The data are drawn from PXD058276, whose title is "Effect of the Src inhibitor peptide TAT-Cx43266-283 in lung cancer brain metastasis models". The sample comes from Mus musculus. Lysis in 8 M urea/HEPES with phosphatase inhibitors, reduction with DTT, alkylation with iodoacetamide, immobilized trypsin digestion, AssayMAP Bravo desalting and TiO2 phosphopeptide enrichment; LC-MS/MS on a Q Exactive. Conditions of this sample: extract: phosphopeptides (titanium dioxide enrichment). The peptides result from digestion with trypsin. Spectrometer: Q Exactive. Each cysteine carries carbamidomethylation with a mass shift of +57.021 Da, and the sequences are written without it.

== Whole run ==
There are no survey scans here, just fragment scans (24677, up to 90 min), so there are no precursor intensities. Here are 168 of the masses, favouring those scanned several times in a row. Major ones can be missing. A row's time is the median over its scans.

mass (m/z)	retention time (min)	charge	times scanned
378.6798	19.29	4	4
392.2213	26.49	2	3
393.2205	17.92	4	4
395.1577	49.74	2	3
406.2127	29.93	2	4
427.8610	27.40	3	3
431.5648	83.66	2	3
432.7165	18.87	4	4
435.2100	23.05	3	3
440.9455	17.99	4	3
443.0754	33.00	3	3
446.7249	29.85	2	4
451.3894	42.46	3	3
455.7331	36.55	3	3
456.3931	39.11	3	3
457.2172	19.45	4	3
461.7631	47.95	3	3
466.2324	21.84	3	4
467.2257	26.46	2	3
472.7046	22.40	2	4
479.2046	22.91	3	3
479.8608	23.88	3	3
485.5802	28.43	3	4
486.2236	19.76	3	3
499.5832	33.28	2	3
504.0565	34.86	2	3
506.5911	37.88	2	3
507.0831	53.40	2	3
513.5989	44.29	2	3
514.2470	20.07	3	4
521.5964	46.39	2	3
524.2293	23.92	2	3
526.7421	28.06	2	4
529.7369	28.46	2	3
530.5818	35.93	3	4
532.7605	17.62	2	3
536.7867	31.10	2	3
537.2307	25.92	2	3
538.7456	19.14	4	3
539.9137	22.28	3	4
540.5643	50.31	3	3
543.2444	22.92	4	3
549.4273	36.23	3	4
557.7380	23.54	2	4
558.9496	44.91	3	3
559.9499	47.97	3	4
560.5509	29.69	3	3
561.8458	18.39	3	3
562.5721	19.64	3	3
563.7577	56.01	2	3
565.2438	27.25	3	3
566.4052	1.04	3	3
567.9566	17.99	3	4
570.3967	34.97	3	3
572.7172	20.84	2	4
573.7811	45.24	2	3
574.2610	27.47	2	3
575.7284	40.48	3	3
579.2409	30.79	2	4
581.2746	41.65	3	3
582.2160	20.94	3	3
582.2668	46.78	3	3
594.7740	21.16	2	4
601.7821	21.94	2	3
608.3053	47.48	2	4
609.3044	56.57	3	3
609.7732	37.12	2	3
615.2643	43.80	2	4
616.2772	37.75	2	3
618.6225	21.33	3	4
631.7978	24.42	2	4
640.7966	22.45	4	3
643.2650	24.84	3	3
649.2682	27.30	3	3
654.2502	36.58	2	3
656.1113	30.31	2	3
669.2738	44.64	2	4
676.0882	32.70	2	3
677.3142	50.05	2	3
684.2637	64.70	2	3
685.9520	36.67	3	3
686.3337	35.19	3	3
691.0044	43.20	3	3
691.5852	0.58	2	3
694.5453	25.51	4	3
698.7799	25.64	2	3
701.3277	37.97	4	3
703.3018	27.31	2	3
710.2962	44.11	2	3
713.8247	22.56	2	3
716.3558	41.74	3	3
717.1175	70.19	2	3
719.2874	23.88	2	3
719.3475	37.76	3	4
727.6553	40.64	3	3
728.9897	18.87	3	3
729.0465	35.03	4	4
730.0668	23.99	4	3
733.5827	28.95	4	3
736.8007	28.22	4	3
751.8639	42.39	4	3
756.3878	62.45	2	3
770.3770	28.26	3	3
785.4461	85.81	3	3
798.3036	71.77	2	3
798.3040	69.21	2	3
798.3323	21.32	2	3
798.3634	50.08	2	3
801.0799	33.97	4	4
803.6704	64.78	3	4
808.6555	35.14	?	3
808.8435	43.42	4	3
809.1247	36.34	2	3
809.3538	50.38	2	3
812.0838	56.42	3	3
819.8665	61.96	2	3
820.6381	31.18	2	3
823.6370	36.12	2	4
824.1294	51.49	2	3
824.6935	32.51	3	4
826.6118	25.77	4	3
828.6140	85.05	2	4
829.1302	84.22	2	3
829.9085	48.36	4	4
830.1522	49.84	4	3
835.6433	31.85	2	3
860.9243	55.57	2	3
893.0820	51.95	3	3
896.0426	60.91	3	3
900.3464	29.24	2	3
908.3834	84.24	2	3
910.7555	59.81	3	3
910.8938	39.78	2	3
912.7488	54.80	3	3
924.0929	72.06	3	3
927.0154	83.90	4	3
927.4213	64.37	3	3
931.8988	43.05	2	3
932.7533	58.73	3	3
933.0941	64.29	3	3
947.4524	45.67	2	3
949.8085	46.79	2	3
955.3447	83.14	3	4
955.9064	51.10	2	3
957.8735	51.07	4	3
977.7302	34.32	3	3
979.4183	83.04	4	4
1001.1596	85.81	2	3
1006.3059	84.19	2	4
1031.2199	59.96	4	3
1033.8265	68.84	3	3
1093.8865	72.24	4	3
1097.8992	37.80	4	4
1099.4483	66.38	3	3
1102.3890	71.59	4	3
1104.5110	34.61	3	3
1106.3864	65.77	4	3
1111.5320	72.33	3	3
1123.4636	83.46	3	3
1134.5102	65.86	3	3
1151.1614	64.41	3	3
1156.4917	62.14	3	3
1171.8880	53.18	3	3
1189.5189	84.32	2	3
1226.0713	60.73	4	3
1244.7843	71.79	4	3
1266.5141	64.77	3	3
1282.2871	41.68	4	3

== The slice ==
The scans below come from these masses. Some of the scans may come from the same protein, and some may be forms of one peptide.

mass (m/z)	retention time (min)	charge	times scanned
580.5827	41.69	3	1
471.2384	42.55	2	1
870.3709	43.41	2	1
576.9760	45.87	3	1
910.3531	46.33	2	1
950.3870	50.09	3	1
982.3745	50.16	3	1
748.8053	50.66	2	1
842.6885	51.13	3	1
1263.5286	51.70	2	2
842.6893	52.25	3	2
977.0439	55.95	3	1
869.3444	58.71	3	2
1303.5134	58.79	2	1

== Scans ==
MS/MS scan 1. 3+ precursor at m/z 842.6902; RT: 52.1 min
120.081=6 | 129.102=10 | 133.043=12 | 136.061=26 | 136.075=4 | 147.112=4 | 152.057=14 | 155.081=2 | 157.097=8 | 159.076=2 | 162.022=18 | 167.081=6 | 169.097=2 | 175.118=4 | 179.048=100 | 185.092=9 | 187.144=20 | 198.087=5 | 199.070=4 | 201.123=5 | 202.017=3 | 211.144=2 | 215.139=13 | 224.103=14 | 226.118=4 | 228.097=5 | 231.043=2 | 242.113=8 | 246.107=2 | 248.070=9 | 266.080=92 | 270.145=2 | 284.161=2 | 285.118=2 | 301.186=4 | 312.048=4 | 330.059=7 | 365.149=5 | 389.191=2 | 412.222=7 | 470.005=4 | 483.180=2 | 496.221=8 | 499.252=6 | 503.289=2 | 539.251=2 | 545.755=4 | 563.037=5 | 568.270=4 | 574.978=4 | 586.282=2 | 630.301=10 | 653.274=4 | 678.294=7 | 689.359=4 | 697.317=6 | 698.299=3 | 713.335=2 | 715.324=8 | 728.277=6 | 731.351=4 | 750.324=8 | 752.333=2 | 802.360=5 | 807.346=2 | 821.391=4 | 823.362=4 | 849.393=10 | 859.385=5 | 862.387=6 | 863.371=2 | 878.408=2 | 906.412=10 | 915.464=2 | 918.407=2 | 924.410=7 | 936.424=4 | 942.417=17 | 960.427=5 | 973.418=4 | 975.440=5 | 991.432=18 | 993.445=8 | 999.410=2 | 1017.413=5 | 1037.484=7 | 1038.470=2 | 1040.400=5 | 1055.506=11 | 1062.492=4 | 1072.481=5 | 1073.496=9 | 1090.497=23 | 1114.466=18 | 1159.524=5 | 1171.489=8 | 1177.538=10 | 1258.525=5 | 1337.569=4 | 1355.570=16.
Peak annotations:
179.048 y1+ +C
266.080 y2+ +S
365.149 y3+ +V
1017.413 y9+
1114.466 y10+ +P
1258.525 y12+ +SG
678.294 y13++ +P
215.139 b2+ +TL
1171.489 b11+
1355.570 b13+ +PS
248.070 y2-H2O+
999.410 y9-H2O+
284.161 b3-H3PO4+
412.222 b4-H3PO4+
499.252 b5-H3PO4+
586.282 b6-H3PO4+
715.324 b7-H3PO4+
802.360 b8-H3PO4+
859.385 b9-H3PO4+
960.427 b10-H3PO4+
1040.400 b10-H2O+
1337.569 b13-H2O+
942.417 b19-H2O++
187.144 a2+
155.081 GP internal
157.097 PS-CO internal
159.076 GT internal
167.081 PS-H2O internal
185.092 PS internal
211.144 LP internal
224.103 PSG-H2O internal
228.097 SGT-H2O internal
242.113 PSG internal
246.107 SGT internal
389.191 PPGH internal
653.274 PGHTME internal
133.043 immonium C(cam)
ID: TLS(+79.97)QSSESGTLPSGPPGHTMEVSC [about even] or TLSQS(+79.97)SESGTLPSGPPGHTMEVSC [less likely] or TLSQSS(+79.97)ESGTLPSGPPGHTMEVSC [less likely] or TLSQSSES(+79.97)GTLPSGPPGHTMEVSC [less likely]
Localization is not certain.

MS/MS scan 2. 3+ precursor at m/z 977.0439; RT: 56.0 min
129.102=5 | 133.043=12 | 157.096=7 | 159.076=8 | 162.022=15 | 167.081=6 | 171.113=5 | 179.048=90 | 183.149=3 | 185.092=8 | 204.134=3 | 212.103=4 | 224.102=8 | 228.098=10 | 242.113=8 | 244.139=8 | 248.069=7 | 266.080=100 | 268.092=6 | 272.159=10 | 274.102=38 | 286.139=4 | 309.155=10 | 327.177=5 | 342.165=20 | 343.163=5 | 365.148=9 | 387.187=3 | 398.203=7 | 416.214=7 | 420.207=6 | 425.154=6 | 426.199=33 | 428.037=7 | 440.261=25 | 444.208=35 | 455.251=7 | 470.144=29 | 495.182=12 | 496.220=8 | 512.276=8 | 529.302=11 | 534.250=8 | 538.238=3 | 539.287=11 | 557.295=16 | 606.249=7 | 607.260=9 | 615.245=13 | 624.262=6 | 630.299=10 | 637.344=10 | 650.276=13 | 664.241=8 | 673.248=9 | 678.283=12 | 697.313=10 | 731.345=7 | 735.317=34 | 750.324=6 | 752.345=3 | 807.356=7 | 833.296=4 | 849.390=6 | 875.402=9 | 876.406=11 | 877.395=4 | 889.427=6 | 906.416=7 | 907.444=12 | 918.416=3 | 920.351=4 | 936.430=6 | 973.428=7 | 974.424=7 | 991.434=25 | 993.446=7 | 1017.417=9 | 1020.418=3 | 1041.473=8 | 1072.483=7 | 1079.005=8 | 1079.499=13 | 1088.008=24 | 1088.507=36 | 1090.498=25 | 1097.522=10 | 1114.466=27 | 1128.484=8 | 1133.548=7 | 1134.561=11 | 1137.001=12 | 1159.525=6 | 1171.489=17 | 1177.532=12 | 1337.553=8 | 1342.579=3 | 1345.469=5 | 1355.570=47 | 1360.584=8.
Peak annotations:
179.048 y1+ +C
266.080 y2+ +S
365.148 y3+ +V
920.351 y8+
1017.417 y9+ +P
1114.466 y10+ +P
1171.489 y11+ +G
1355.570 y13+ +PS
678.283 y13++
425.154 b3+ +S(+79.97)RT
538.238 b4+ +L
833.296 b6+ +S(+79.97)Q
248.069 y2-H2O+
1337.553 y13-H2O+
327.177 b3-H3PO4+
440.261 b4-H3PO4+
607.260 b5-H3PO4+
735.317 b6-H3PO4+
495.182 b8-H3PO4++
224.102 PSG-H2O internal
242.113 PSG internal
272.159 GTL internal
274.102 ESG internal
309.155 GPPG internal
133.043 immonium C(cam)
ID: S(+79.97)RTLS(+79.97)QS(+79.97)SESGTLPSGPPGHTMEVSC [less likely] or S(+79.97)RTLS(+79.97)QSS(+79.97)ESGTLPSGPPGHTMEVSC [less likely] or SRT(+79.97)LS(+79.97)QS(+79.97)SESGTLPSGPPGHTMEVSC [less likely] or SRT(+79.97)LS(+79.97)QSS(+79.97)ESGTLPSGPPGHTMEVSC [less likely]
Localization is not certain.

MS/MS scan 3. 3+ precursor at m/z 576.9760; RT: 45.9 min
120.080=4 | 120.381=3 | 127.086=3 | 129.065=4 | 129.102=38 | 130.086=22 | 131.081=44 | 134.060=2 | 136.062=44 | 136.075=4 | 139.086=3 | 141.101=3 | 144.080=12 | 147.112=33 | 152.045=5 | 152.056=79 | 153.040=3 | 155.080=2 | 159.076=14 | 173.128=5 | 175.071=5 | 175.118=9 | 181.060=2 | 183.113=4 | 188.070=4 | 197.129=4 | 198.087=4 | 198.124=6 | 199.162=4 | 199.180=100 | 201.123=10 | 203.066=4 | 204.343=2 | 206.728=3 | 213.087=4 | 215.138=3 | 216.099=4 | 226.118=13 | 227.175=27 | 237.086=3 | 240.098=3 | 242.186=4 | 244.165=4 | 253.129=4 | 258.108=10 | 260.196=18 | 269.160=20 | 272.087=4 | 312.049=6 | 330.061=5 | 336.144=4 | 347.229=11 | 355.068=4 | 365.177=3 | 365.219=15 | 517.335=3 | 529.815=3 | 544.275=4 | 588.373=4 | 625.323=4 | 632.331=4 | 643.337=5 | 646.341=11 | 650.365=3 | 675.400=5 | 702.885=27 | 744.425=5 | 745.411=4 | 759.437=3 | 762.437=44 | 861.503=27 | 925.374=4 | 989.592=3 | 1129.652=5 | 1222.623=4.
Peak annotations:
147.112 y1+ +K
260.196 y2+ +L
347.229 y3+ +S
517.335 y5+ +GL
588.373 y6+ +A
675.400 y7+ +S
762.437 y8+ +S
861.503 y9+ +V
989.592 y10+ +K
227.175 b2+ +IL
129.102 y1-H2O+
130.086 y1-NH3+
242.186 y2-H2O+
744.425 y8-H2O+
745.411 y8-NH3+
529.815 y11-H3PO4++
1129.652 y12-H3PO4+
702.885 y15-H3PO4++
759.437 y16-H3PO4++
199.180 a2+
129.065 AG internal
131.081 SA-CO internal
159.076 SA internal
173.128 LS-CO internal
175.071 SS internal
183.113 LS-H2O internal
198.087 SAG-H2O internal
201.123 LS internal
216.099 SAG internal
ID: ILSSTAS(+79.97)KVSSAGLSLK [more likely than not] or ILSS(+79.97)TASKVSSAGLSLK [less likely] or ILS(+79.97)STASKVSSAGLSLK [less likely]
Localization is not certain.

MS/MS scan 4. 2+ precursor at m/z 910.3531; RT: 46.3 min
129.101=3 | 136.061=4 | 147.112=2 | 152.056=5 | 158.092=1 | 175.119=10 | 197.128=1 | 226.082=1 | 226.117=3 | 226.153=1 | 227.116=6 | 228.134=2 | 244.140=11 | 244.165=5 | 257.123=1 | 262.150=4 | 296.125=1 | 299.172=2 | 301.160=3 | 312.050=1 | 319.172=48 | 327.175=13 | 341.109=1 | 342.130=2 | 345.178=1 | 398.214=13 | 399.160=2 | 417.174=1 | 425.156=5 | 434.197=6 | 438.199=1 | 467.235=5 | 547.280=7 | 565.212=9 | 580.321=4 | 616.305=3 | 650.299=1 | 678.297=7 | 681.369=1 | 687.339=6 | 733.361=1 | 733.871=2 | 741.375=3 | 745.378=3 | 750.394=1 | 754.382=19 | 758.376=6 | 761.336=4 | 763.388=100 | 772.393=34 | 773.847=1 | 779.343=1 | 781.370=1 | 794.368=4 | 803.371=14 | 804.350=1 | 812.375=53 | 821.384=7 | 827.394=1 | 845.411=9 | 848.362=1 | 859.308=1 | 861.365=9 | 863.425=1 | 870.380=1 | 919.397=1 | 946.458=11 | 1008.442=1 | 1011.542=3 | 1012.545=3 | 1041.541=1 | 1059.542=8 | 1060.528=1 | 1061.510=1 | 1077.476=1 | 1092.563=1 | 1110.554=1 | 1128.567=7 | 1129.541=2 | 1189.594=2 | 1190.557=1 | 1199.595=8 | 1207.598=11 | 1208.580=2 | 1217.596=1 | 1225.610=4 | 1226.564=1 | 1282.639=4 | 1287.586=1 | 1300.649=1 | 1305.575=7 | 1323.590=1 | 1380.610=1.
Peak annotations:
175.119 y1+ +R
262.150 y2+ +S
319.172 y3+ +G
434.197 y4+ +D
547.280 y5+ +I
244.140 b2+ +SR
425.156 b3+ +T(+79.97)
158.092 y1-NH3+
301.160 y3-H2O+
417.174 y4-NH3+
616.305 y6-H3PO4+
687.339 y7-H3PO4+
758.376 y8-H3PO4+
845.411 y9-H3PO4+
946.458 y10-H3PO4+
1059.542 y11-H3PO4+
227.116 b2-NH3+
327.175 b3-H3PO4+
398.214 b4-H3PO4+
565.212 b5-H3PO4+
678.297 b6-H3PO4+
779.343 b7-H3PO4+
859.308 b7-H2O+
1008.442 b10-H3PO4+
861.365 parent-H3PO4++
ID: SRT(+79.97)AS(+79.97)LTSAAS(+79.97)IDGSR [highly likely] or S(+79.97)RTAS(+79.97)LTSAAS(+79.97)IDGSR [less likely]
Localization is not certain.

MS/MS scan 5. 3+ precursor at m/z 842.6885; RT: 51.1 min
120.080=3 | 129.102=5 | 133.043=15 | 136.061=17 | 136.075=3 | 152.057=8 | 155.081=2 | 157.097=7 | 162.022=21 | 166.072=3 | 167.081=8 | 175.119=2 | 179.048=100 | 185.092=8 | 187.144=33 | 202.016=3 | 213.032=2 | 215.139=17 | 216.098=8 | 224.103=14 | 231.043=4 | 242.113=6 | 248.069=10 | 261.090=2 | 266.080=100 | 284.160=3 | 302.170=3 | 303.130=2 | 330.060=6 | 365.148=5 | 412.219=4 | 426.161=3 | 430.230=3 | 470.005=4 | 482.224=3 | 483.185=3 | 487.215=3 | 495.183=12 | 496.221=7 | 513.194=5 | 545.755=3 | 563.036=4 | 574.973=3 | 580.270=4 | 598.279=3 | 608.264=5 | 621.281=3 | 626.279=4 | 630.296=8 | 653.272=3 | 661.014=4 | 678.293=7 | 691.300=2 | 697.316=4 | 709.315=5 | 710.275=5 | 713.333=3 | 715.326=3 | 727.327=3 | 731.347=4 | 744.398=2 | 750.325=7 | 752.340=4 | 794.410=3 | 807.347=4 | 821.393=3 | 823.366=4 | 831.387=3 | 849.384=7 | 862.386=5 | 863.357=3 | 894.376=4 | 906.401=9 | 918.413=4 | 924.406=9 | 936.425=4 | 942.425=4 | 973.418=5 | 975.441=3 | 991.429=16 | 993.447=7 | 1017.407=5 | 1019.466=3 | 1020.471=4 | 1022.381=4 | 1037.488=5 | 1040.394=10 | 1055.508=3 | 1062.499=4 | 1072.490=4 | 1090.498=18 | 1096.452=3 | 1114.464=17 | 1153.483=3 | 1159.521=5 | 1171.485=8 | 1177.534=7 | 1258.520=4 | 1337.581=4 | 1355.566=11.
Peak annotations:
179.048 y1+ +C
266.080 y2+ +S
365.148 y3+ +V
1017.407 y9+
1114.464 y10+ +P
1258.520 y12+ +SG
678.293 y13++ +P
215.139 b2+ +TL
302.170 b3+ +S
430.230 b4+ +Q
1171.485 b11+
1355.566 b13+ +PS
248.069 y2-H2O+
1096.452 y10-H2O+
284.160 b3-H2O+
412.219 b4-H2O+
715.326 b7-H3PO4+
1040.394 b10-H2O+
1153.483 b11-H2O+
187.144 a2+
155.081 GP internal
157.097 PS-CO internal
167.081 PS-H2O internal
185.092 PS internal
216.098 SQ internal
224.103 PSG-H2O internal
242.113 PSG internal
261.090 ME internal
303.130 SQS internal
621.281 PPGHTM internal
653.272 PGHTME internal
133.043 immonium C(cam)
ID: TLSQSS(+79.97)ESGTLPSGPPGHTMEVSC [less likely] or TLSQS(+79.97)SESGTLPSGPPGHTMEVSC [less likely] or TLSQSSES(+79.97)GTLPSGPPGHTMEVSC [less likely] or TLSQSSESGT(+79.97)LPSGPPGHTMEVSC [less likely]
Localization is not certain.

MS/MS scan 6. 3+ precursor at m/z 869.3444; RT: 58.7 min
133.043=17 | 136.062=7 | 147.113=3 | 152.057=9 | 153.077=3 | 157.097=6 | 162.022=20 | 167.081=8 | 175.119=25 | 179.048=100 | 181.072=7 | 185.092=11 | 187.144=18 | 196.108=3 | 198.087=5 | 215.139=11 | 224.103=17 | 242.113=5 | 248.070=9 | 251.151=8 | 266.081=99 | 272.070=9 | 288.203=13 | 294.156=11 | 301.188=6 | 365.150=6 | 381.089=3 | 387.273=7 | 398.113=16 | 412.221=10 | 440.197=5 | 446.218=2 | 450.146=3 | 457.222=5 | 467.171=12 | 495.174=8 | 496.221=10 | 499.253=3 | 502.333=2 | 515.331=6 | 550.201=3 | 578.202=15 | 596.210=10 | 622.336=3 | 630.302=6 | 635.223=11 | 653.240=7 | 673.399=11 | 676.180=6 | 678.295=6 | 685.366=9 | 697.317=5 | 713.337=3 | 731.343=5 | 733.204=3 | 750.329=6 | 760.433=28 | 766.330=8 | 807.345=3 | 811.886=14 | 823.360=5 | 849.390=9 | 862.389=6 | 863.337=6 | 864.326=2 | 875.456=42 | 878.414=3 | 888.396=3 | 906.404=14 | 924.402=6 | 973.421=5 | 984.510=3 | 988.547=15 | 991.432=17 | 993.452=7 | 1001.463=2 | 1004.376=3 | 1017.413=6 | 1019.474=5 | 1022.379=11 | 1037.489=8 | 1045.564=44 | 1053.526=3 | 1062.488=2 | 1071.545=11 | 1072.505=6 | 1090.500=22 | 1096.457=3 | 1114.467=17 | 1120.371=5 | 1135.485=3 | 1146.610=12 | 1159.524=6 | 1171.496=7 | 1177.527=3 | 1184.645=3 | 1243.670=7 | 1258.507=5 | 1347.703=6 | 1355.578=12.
Peak annotations:
179.048 y1+ +C
266.081 y2+ +S
365.150 y3+ +V
863.337 y7+
1017.413 y9+ +PG
1114.467 y10+ +P
1171.496 y11+ +G
1355.578 y13+ +PS
678.295 y13++
215.139 b2+ +TL
248.070 y2-H2O+
1096.457 y10-H2O+
412.221 b4-H3PO4+
499.253 b5-H3PO4+
1120.371 b10-H2O+
187.144 a2+
224.103 PSG-H2O internal
242.113 PSG internal
133.043 immonium C(cam)
ID: TLS(+79.97)QSS(+79.97)ESGTLPSGPPGHTMEVSC [less likely] or TLS(+79.97)QSSES(+79.97)GTLPSGPPGHTMEVSC [less likely] or TLSQS(+79.97)SES(+79.97)GTLPSGPPGHTMEVSC [less likely] or TLSQS(+79.97)S(+79.97)ESGTLPSGPPGHTMEVSC [less likely]
Localization is not certain.

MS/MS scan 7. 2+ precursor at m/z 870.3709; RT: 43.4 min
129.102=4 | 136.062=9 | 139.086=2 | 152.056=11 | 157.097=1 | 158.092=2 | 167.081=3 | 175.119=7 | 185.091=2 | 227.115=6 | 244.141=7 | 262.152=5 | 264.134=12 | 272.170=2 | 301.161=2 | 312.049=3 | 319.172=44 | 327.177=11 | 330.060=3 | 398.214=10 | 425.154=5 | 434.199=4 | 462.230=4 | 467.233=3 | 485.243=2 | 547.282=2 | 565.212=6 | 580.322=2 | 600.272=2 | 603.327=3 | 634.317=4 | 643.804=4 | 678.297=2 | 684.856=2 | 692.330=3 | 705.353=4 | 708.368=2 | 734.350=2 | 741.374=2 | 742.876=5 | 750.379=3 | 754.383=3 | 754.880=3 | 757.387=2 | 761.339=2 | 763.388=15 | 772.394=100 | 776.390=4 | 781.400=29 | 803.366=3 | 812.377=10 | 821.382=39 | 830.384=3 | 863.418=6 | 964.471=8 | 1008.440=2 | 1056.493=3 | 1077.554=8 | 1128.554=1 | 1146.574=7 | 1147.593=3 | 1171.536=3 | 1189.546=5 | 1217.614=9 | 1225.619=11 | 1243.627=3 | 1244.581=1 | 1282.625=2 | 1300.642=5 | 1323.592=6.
Relative to scan 4, this peptide measures about 79.96 Da lighter. Shared peaks include scan 4's b2+, b3+, y1+, y2+, y3+, y4+ and y5+.
Peak annotations:
175.119 y1+ +R
262.152 y2+ +S
319.172 y3+ +G
434.199 y4+ +D
547.282 y5+ +I
634.317 y6+ +S
705.353 y7+ +A
776.390 y8+ +A
863.418 y9+ +S
964.471 y10+ +T
1077.554 y11+ +L
244.141 b2+ +SR
425.154 b3+ +T(+79.97)
158.092 y1-NH3+
301.161 y3-H2O+
1146.574 y12-H3PO4+
1217.614 y13-H3PO4+
227.115 b2-NH3+
327.177 b3-H3PO4+
398.214 b4-H3PO4+
565.212 b5-H3PO4+
678.297 b6-H3PO4+
1323.592 b13-H3PO4+
821.382 parent-H3PO4++
ID: SRT(+79.97)AS(+79.97)LTSAASIDGSR [highly likely] or S(+79.97)RTAS(+79.97)LTSAASIDGSR [less likely]
Localization is not certain.

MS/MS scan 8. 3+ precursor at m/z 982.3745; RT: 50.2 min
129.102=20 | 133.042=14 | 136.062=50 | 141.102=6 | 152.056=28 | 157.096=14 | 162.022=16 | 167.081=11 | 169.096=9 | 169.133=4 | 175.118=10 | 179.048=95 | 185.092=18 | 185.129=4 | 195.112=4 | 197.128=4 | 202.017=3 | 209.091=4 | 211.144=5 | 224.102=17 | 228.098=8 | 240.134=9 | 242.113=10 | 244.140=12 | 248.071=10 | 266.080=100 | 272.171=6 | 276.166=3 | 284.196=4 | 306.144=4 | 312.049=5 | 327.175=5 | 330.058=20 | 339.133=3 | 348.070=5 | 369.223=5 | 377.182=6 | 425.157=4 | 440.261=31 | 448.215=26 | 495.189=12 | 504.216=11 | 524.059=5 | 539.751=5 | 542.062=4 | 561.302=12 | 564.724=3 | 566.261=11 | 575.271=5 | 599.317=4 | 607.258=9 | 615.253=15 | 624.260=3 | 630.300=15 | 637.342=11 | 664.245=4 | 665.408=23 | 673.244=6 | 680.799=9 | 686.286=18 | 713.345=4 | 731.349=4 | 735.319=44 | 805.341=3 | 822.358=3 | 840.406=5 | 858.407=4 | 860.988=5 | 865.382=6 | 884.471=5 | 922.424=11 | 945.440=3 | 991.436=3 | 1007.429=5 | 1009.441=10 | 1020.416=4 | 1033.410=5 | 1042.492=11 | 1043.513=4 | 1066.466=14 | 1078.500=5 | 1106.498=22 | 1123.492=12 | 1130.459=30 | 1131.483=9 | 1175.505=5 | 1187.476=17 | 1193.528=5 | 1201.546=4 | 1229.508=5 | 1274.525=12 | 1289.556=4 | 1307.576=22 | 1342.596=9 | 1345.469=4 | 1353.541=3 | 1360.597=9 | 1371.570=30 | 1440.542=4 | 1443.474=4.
Peak annotations:
179.048 y1+ +C
266.080 y2+ +S
1033.410 y9+
1130.459 y10+ +P
1187.476 y11+ +G
1274.525 y12+ +S
1371.570 y13+ +P
686.286 y13++
865.382 y17++
425.157 b3+ +S(+79.97)RT
248.071 y2-H2O+
1066.466 y10-CH4SO+
1123.492 y11-CH4SO+
1307.576 y13-CH4SO+
1353.541 y13-H2O+
327.175 b3-H3PO4+
440.261 b4-H3PO4+
607.258 b5-H3PO4+
735.319 b6-H3PO4+
822.358 b7-H3PO4+
1443.474 b12-H2O+
224.102 PSG-H2O internal
242.113 PSG internal
133.042 immonium C(cam)
ID: S(+79.97)RTLS(+79.97)QSS(+79.97)ESGTLPSGPPGHTM(+15.99)EVSC [less likely] or SRT(+79.97)LS(+79.97)QSS(+79.97)ESGTLPSGPPGHTM(+15.99)EVSC [less likely] or SRT(+79.97)LS(+79.97)QSSES(+79.97)GTLPSGPPGHTM(+15.99)EVSC [less likely] or S(+79.97)RTLS(+79.97)QSSES(+79.97)GTLPSGPPGHTM(+15.99)EVSC [less likely]
Localization is not certain.

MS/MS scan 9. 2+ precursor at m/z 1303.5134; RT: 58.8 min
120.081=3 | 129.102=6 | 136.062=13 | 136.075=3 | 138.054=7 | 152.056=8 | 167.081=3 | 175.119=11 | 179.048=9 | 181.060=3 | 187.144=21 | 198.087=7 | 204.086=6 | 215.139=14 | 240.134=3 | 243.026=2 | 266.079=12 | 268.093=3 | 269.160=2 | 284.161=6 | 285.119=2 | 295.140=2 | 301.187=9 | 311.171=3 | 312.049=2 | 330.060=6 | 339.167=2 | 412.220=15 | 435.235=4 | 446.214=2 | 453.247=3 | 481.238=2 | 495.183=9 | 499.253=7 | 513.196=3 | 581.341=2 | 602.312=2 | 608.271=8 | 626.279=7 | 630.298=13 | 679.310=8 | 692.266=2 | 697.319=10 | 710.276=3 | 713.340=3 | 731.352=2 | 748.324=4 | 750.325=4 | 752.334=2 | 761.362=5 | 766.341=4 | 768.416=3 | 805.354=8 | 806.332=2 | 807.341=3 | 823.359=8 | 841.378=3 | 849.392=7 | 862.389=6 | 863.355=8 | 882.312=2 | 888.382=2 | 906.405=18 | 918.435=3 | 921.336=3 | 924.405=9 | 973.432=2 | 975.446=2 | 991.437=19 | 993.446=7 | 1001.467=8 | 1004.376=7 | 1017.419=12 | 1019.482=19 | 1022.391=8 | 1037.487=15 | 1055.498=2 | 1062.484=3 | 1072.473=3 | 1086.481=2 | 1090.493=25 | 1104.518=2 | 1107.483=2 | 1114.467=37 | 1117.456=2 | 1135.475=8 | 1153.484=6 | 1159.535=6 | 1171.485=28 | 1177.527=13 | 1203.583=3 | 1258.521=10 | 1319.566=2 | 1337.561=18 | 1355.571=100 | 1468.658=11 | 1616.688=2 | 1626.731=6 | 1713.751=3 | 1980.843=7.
Peak annotations:
179.048 y1+ +C
266.079 y2+ +S
1017.419 y9+
1114.467 y10+ +P
1171.485 y11+ +G
1258.521 y12+ +S
1355.571 y13+ +P
1468.658 y14+ +L
1626.731 y16+ +GT
1713.751 y17+ +S
215.139 b2+ +TL
284.161 b3-H3PO4+
412.220 b4-H3PO4+
499.253 b5-H3PO4+
882.312 b8-H3PO4+
1153.484 b11-H3PO4+
1337.561 b13-H3PO4+
187.144 a2+
339.167 PSGP internal
ID: TLS(+79.97)QSS(+79.97)ESGTLPSGPPGHTMEVSC [about even] or TLS(+79.97)QSSES(+79.97)GTLPSGPPGHTMEVSC [less likely] or TLSQS(+79.97)S(+79.97)ESGTLPSGPPGHTMEVSC [less likely]
Localization is not certain.

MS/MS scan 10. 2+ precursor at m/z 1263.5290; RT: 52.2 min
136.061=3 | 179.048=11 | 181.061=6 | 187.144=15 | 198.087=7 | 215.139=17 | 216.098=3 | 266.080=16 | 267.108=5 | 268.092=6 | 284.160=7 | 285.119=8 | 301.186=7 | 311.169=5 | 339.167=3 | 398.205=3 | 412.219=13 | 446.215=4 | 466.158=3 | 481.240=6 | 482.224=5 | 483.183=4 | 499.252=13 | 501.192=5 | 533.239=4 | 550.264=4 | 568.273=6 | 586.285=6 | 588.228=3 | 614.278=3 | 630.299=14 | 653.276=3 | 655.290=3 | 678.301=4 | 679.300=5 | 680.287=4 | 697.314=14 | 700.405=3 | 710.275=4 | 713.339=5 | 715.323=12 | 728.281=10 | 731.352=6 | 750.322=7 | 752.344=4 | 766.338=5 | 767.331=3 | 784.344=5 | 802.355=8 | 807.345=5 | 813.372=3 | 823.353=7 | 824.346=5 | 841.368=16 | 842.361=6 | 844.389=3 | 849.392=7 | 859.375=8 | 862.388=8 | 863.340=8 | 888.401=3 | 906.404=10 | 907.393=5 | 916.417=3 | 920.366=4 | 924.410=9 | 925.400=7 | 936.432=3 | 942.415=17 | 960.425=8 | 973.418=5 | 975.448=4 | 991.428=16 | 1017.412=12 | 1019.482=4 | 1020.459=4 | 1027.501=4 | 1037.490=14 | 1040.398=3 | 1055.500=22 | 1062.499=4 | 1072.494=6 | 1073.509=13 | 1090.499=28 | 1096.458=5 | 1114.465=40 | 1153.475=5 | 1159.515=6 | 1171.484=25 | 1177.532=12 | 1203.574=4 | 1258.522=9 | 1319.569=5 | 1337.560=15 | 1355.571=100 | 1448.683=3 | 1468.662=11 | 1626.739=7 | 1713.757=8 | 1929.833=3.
Peak annotations:
179.048 y1+ +C
266.080 y2+ +S
863.340 y7+
920.366 y8+ +G
1017.412 y9+ +P
1114.465 y10+ +P
1258.522 y12+ +SG
1468.662 y14+ +LP
1626.739 y16+ +GT
1713.757 y17+ +S
1929.833 y19+ +SE
215.139 b2+ +TL
1171.484 b11+
1355.571 b13+ +PS
1096.458 y10-H2O+
284.160 b3-H3PO4+
412.219 b4-H3PO4+
499.252 b5-H3PO4+
586.285 b6-H3PO4+
715.323 b7-H3PO4+
802.355 b8-H3PO4+
859.375 b9-H3PO4+
960.425 b10-H3PO4+
1040.398 b10-H2O+
1073.509 b11-H3PO4+
1153.475 b11-H2O+
1337.560 b13-H2O+
942.415 b19-H2O++
187.144 a2+
198.087 QS-H2O internal
216.098 QS internal
339.167 PSGP internal
653.276 PGHTME internal
ID: TLS(+79.97)QSSESGTLPSGPPGHTMEVSC [more likely than not] or TLSQS(+79.97)SESGTLPSGPPGHTMEVSC [less likely]
Localization is not certain.

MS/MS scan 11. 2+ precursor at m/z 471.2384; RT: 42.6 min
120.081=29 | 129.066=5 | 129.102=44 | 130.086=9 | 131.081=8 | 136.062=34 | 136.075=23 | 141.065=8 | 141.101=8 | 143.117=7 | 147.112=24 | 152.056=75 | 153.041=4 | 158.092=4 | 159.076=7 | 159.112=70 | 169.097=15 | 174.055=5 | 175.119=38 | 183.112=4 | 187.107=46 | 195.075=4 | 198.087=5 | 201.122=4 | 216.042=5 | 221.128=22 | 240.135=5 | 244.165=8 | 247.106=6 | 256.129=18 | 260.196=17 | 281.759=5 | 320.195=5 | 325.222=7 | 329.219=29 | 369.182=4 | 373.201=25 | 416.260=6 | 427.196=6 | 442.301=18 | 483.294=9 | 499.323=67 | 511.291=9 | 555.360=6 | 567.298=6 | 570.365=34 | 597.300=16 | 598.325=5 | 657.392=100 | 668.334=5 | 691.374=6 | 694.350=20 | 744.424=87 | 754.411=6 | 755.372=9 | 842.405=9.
Peak annotations:
147.112 y1+ +K
260.196 y2+ +L
427.196 y3+ +S(+79.97)
597.300 y5+ +GL
668.334 y6+ +A
755.372 y7+ +S
842.405 y8+ +S
187.107 b2+ +VS
129.102 y1-H2O+
130.086 y1-NH3+
329.219 y3-H3PO4+
442.301 y4-H3PO4+
499.323 y5-H3PO4+
570.365 y6-H3PO4+
657.392 y7-H3PO4+
369.182 y7-H2O++
744.424 y8-H3PO4+
169.097 b2-H2O+
256.129 b3-H2O+
159.112 a2+
129.066 AG internal
131.081 SA-CO internal
141.065 SA-H2O internal
159.076 SA internal
ID: VSSAGLS(+79.97)LK [almost certain]

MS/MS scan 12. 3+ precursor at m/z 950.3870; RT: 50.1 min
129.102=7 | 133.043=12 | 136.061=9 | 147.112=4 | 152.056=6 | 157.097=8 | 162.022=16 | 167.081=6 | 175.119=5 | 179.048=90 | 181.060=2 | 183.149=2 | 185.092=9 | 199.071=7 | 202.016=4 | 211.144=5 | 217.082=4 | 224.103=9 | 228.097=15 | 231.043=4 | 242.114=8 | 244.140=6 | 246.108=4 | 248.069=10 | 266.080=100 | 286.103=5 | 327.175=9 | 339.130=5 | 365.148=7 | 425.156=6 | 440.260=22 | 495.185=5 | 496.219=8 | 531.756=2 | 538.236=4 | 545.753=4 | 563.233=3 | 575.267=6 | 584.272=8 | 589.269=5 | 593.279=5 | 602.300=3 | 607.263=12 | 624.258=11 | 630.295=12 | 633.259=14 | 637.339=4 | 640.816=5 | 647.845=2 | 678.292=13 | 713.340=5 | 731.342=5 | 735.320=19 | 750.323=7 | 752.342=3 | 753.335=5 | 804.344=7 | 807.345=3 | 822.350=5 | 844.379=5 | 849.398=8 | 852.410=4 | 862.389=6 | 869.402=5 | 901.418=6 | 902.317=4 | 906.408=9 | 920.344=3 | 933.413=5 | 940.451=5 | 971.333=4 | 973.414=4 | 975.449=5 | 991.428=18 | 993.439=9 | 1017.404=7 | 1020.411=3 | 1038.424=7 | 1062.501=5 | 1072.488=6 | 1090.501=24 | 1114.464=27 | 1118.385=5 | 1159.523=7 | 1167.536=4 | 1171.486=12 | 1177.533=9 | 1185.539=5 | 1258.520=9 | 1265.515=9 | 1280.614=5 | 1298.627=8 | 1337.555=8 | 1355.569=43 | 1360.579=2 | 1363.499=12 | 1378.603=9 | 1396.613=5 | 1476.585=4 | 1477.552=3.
Peak annotations:
179.048 y1+ +C
266.080 y2+ +S
365.148 y3+ +V
1017.404 y9+
1114.464 y10+ +P
1171.486 y11+ +G
1258.520 y12+ +S
1355.569 y13+ +P
678.292 y13++
244.140 b2+ +SR
425.156 b3+ +T(+79.97)
538.236 b4+ +L
248.069 y2-H2O+
1337.555 y13-H2O+
327.175 b3-H3PO4+
440.260 b4-H3PO4+
607.263 b5-H3PO4+
735.320 b6-H3PO4+
822.350 b7-H3PO4+
902.317 b7-H2O+
495.185 b8-H2O++
1038.424 b9-H3PO4+
1118.385 b9-H2O+
563.233 b10-H3PO4++
1363.499 b12-H2O+
1396.613 b13-H3PO4+
1476.585 b13-H2O+
1477.552 b13-NH3+
157.097 PS-CO internal
167.081 PS-H2O internal
183.149 LP-CO internal
185.092 PS internal
199.071 SE-H2O internal
211.144 LP internal
217.082 SE internal
224.103 PSG-H2O internal
228.097 SGT-H2O internal
242.114 PSG internal
246.108 SGT internal
133.043 immonium C(cam)
ID: SRT(+79.97)LS(+79.97)QSSESGTLPSGPPGHTMEVSC [about even] or S(+79.97)RTLS(+79.97)QSSESGTLPSGPPGHTMEVSC [less likely]
Localization is not certain.

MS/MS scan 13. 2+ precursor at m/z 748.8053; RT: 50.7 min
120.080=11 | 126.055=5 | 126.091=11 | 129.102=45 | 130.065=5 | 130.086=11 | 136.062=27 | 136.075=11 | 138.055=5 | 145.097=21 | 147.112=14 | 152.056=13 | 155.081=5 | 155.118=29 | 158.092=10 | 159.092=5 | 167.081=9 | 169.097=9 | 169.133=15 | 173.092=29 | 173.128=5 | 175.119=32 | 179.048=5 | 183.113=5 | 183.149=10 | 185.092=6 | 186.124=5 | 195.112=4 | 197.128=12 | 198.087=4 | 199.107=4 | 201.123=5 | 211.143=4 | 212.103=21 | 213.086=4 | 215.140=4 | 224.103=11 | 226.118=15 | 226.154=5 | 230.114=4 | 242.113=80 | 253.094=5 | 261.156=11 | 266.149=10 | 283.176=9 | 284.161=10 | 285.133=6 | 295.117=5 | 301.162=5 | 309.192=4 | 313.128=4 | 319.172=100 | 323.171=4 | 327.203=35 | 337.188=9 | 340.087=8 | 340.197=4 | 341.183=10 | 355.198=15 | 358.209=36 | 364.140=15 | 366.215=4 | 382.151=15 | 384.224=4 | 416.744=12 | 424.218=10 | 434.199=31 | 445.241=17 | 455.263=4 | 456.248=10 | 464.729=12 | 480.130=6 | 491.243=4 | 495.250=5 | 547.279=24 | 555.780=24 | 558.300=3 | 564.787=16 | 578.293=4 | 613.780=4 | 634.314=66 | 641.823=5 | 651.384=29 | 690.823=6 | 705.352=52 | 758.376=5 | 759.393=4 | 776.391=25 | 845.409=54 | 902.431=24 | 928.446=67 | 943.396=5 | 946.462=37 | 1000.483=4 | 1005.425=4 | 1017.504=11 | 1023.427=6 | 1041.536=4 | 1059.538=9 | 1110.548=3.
Against scan 7, the neutral mass is about 243.13 Da lighter. Shared peaks include that scan's y1+, y3+, y4+, y5+, y6+, y7+ and y8+.
Peak annotations:
175.119 y1+ +R
319.172 y3+ +GS
434.199 y4+ +D
547.279 y5+ +I
634.314 y6+ +S
705.352 y7+ +A
776.391 y8+ +A
173.092 b2+ +TA
340.087 b3+ +S(+79.97)
158.092 y1-NH3+
301.162 y3-H2O+
758.376 y8-H2O+
845.409 y9-H3PO4+
946.462 y10-H3PO4+
1059.538 y11-H3PO4+
155.081 b2-H2O+
242.113 b3-H3PO4+
355.198 b4-H3PO4+
456.248 b5-H3PO4+
145.097 a2+
173.128 SI-CO internal
183.113 SI-H2O internal
197.128 LT-H2O internal
201.123 SI internal
212.103 AAS-H2O internal
215.140 LT internal
230.114 AAS internal
ID: TAS(+79.97)LTS(+79.97)AASIDGSR [almost certain]

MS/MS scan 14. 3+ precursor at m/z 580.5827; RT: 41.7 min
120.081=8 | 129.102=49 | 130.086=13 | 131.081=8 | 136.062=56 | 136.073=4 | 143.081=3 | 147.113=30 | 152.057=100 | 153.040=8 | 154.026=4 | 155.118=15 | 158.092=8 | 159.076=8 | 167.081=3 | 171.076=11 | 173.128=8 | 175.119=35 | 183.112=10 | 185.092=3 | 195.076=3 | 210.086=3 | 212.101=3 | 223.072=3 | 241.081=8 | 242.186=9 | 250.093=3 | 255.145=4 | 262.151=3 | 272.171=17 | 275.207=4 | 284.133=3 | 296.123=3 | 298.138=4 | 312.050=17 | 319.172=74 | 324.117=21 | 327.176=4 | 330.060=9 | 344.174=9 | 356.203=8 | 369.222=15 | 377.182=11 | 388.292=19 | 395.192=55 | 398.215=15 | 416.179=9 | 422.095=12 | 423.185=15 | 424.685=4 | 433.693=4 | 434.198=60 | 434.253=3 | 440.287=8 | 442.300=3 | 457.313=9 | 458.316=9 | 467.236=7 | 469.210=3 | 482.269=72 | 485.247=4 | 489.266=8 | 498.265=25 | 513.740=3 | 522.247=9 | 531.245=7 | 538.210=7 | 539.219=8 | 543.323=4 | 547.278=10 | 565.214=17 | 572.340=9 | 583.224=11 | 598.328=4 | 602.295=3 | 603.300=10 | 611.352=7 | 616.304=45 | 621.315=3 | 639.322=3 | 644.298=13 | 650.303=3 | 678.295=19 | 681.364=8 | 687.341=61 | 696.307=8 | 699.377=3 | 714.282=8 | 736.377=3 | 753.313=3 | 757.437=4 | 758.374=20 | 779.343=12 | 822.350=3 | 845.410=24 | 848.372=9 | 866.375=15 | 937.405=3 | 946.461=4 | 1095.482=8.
The same neutral mass as scan 7, in a different charge state, but 2 min earlier. A modification may sit on another residue here, which would move the fragments between the two sites. Shared peaks include that scan's y1+, y2+, y3+, y4+ and y5+.
Peak annotations:
175.119 y1+ +R
262.151 y2+ +S
319.172 y3+ +G
434.198 y4+ +D
547.278 y5+ +I
714.282 y6+ +S(+79.97)
583.224 b5+
696.307 b6+ +L
513.740 b10++
158.092 y1-NH3+
616.304 y6-H3PO4+
687.341 y7-H3PO4+
344.174 y7-H3PO4++
758.374 y8-H3PO4+
845.410 y9-H3PO4+
946.461 y10-H3PO4+
327.176 b3-H3PO4+
398.215 b4-H3PO4+
485.247 b5-H3PO4+
565.214 b5-H2O+
598.328 b6-H3PO4+
678.295 b6-H2O+
699.377 b7-H3PO4+
779.343 b7-H2O+
866.375 b8-H2O+
433.693 b8-H2O++
937.405 b9-H2O+
469.210 b9-H2O++
1095.482 b11-H3PO4+
ID: S(+79.97)RTASLTSAAS(+79.97)IDGSR [about even] or SRT(+79.97)ASLTSAAS(+79.97)IDGSR [about even]
Localization is not certain.

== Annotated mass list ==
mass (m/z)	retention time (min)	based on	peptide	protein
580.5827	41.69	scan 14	S(+79.97)RTASLTSAAS(+79.97)IDGSR (site uncertain)	Ndrg2
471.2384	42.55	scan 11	VSSAGLS(+79.97)LK	Ina
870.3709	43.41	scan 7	SRT(+79.97)AS(+79.97)LTSAASIDGSR (site uncertain)	Ndrg2
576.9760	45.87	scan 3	ILSSTAS(+79.97)KVSSAGLSLK (site uncertain)	Ina
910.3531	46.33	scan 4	SRT(+79.97)AS(+79.97)LTSAAS(+79.97)IDGSR (site uncertain)	Ndrg2
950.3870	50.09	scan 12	SRT(+79.97)LS(+79.97)QSSESGTLPSGPPGHTMEVSC (site uncertain)	Ndrg2
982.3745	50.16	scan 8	S(+79.97)RTLS(+79.97)QSS(+79.97)ESGTLPSGPPGHTM(+15.99)EVSC (only a guess)	Ndrg2, if the peptide is right
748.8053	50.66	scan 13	TAS(+79.97)LTS(+79.97)AASIDGSR	Ndrg2
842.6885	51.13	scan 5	TLSQSS(+79.97)ESGTLPSGPPGHTMEVSC (site uncertain)	Ndrg2
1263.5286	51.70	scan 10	TLS(+79.97)QSSESGTLPSGPPGHTMEVSC (site uncertain)	Ndrg2
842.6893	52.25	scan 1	TLS(+79.97)QSSESGTLPSGPPGHTMEVSC (site uncertain)	Ndrg2
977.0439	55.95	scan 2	S(+79.97)RTLS(+79.97)QS(+79.97)SESGTLPSGPPGHTMEVSC (only a guess)	Ndrg2, if the peptide is right
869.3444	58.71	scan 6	TLS(+79.97)QSS(+79.97)ESGTLPSGPPGHTMEVSC (only a guess)	Ndrg2, if the peptide is right
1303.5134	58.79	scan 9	TLS(+79.97)QSS(+79.97)ESGTLPSGPPGHTMEVSC (site uncertain)	Ndrg2

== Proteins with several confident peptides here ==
- Scans 1, 4, 5, 7, 9, 10, 12, 13 and 14: 4 peptides of Protein NDRG2 (Ndrg2, Q9QYG0). These scans cover residues 328-343 and 346-371 of its 371 residues. Scans 2, 6 and 8 may belong here too.
- Scans 3 and 11: 2 peptides of Alpha-internexin (Ina, P46660). These scans cover residues 431-447 of its 501 residues.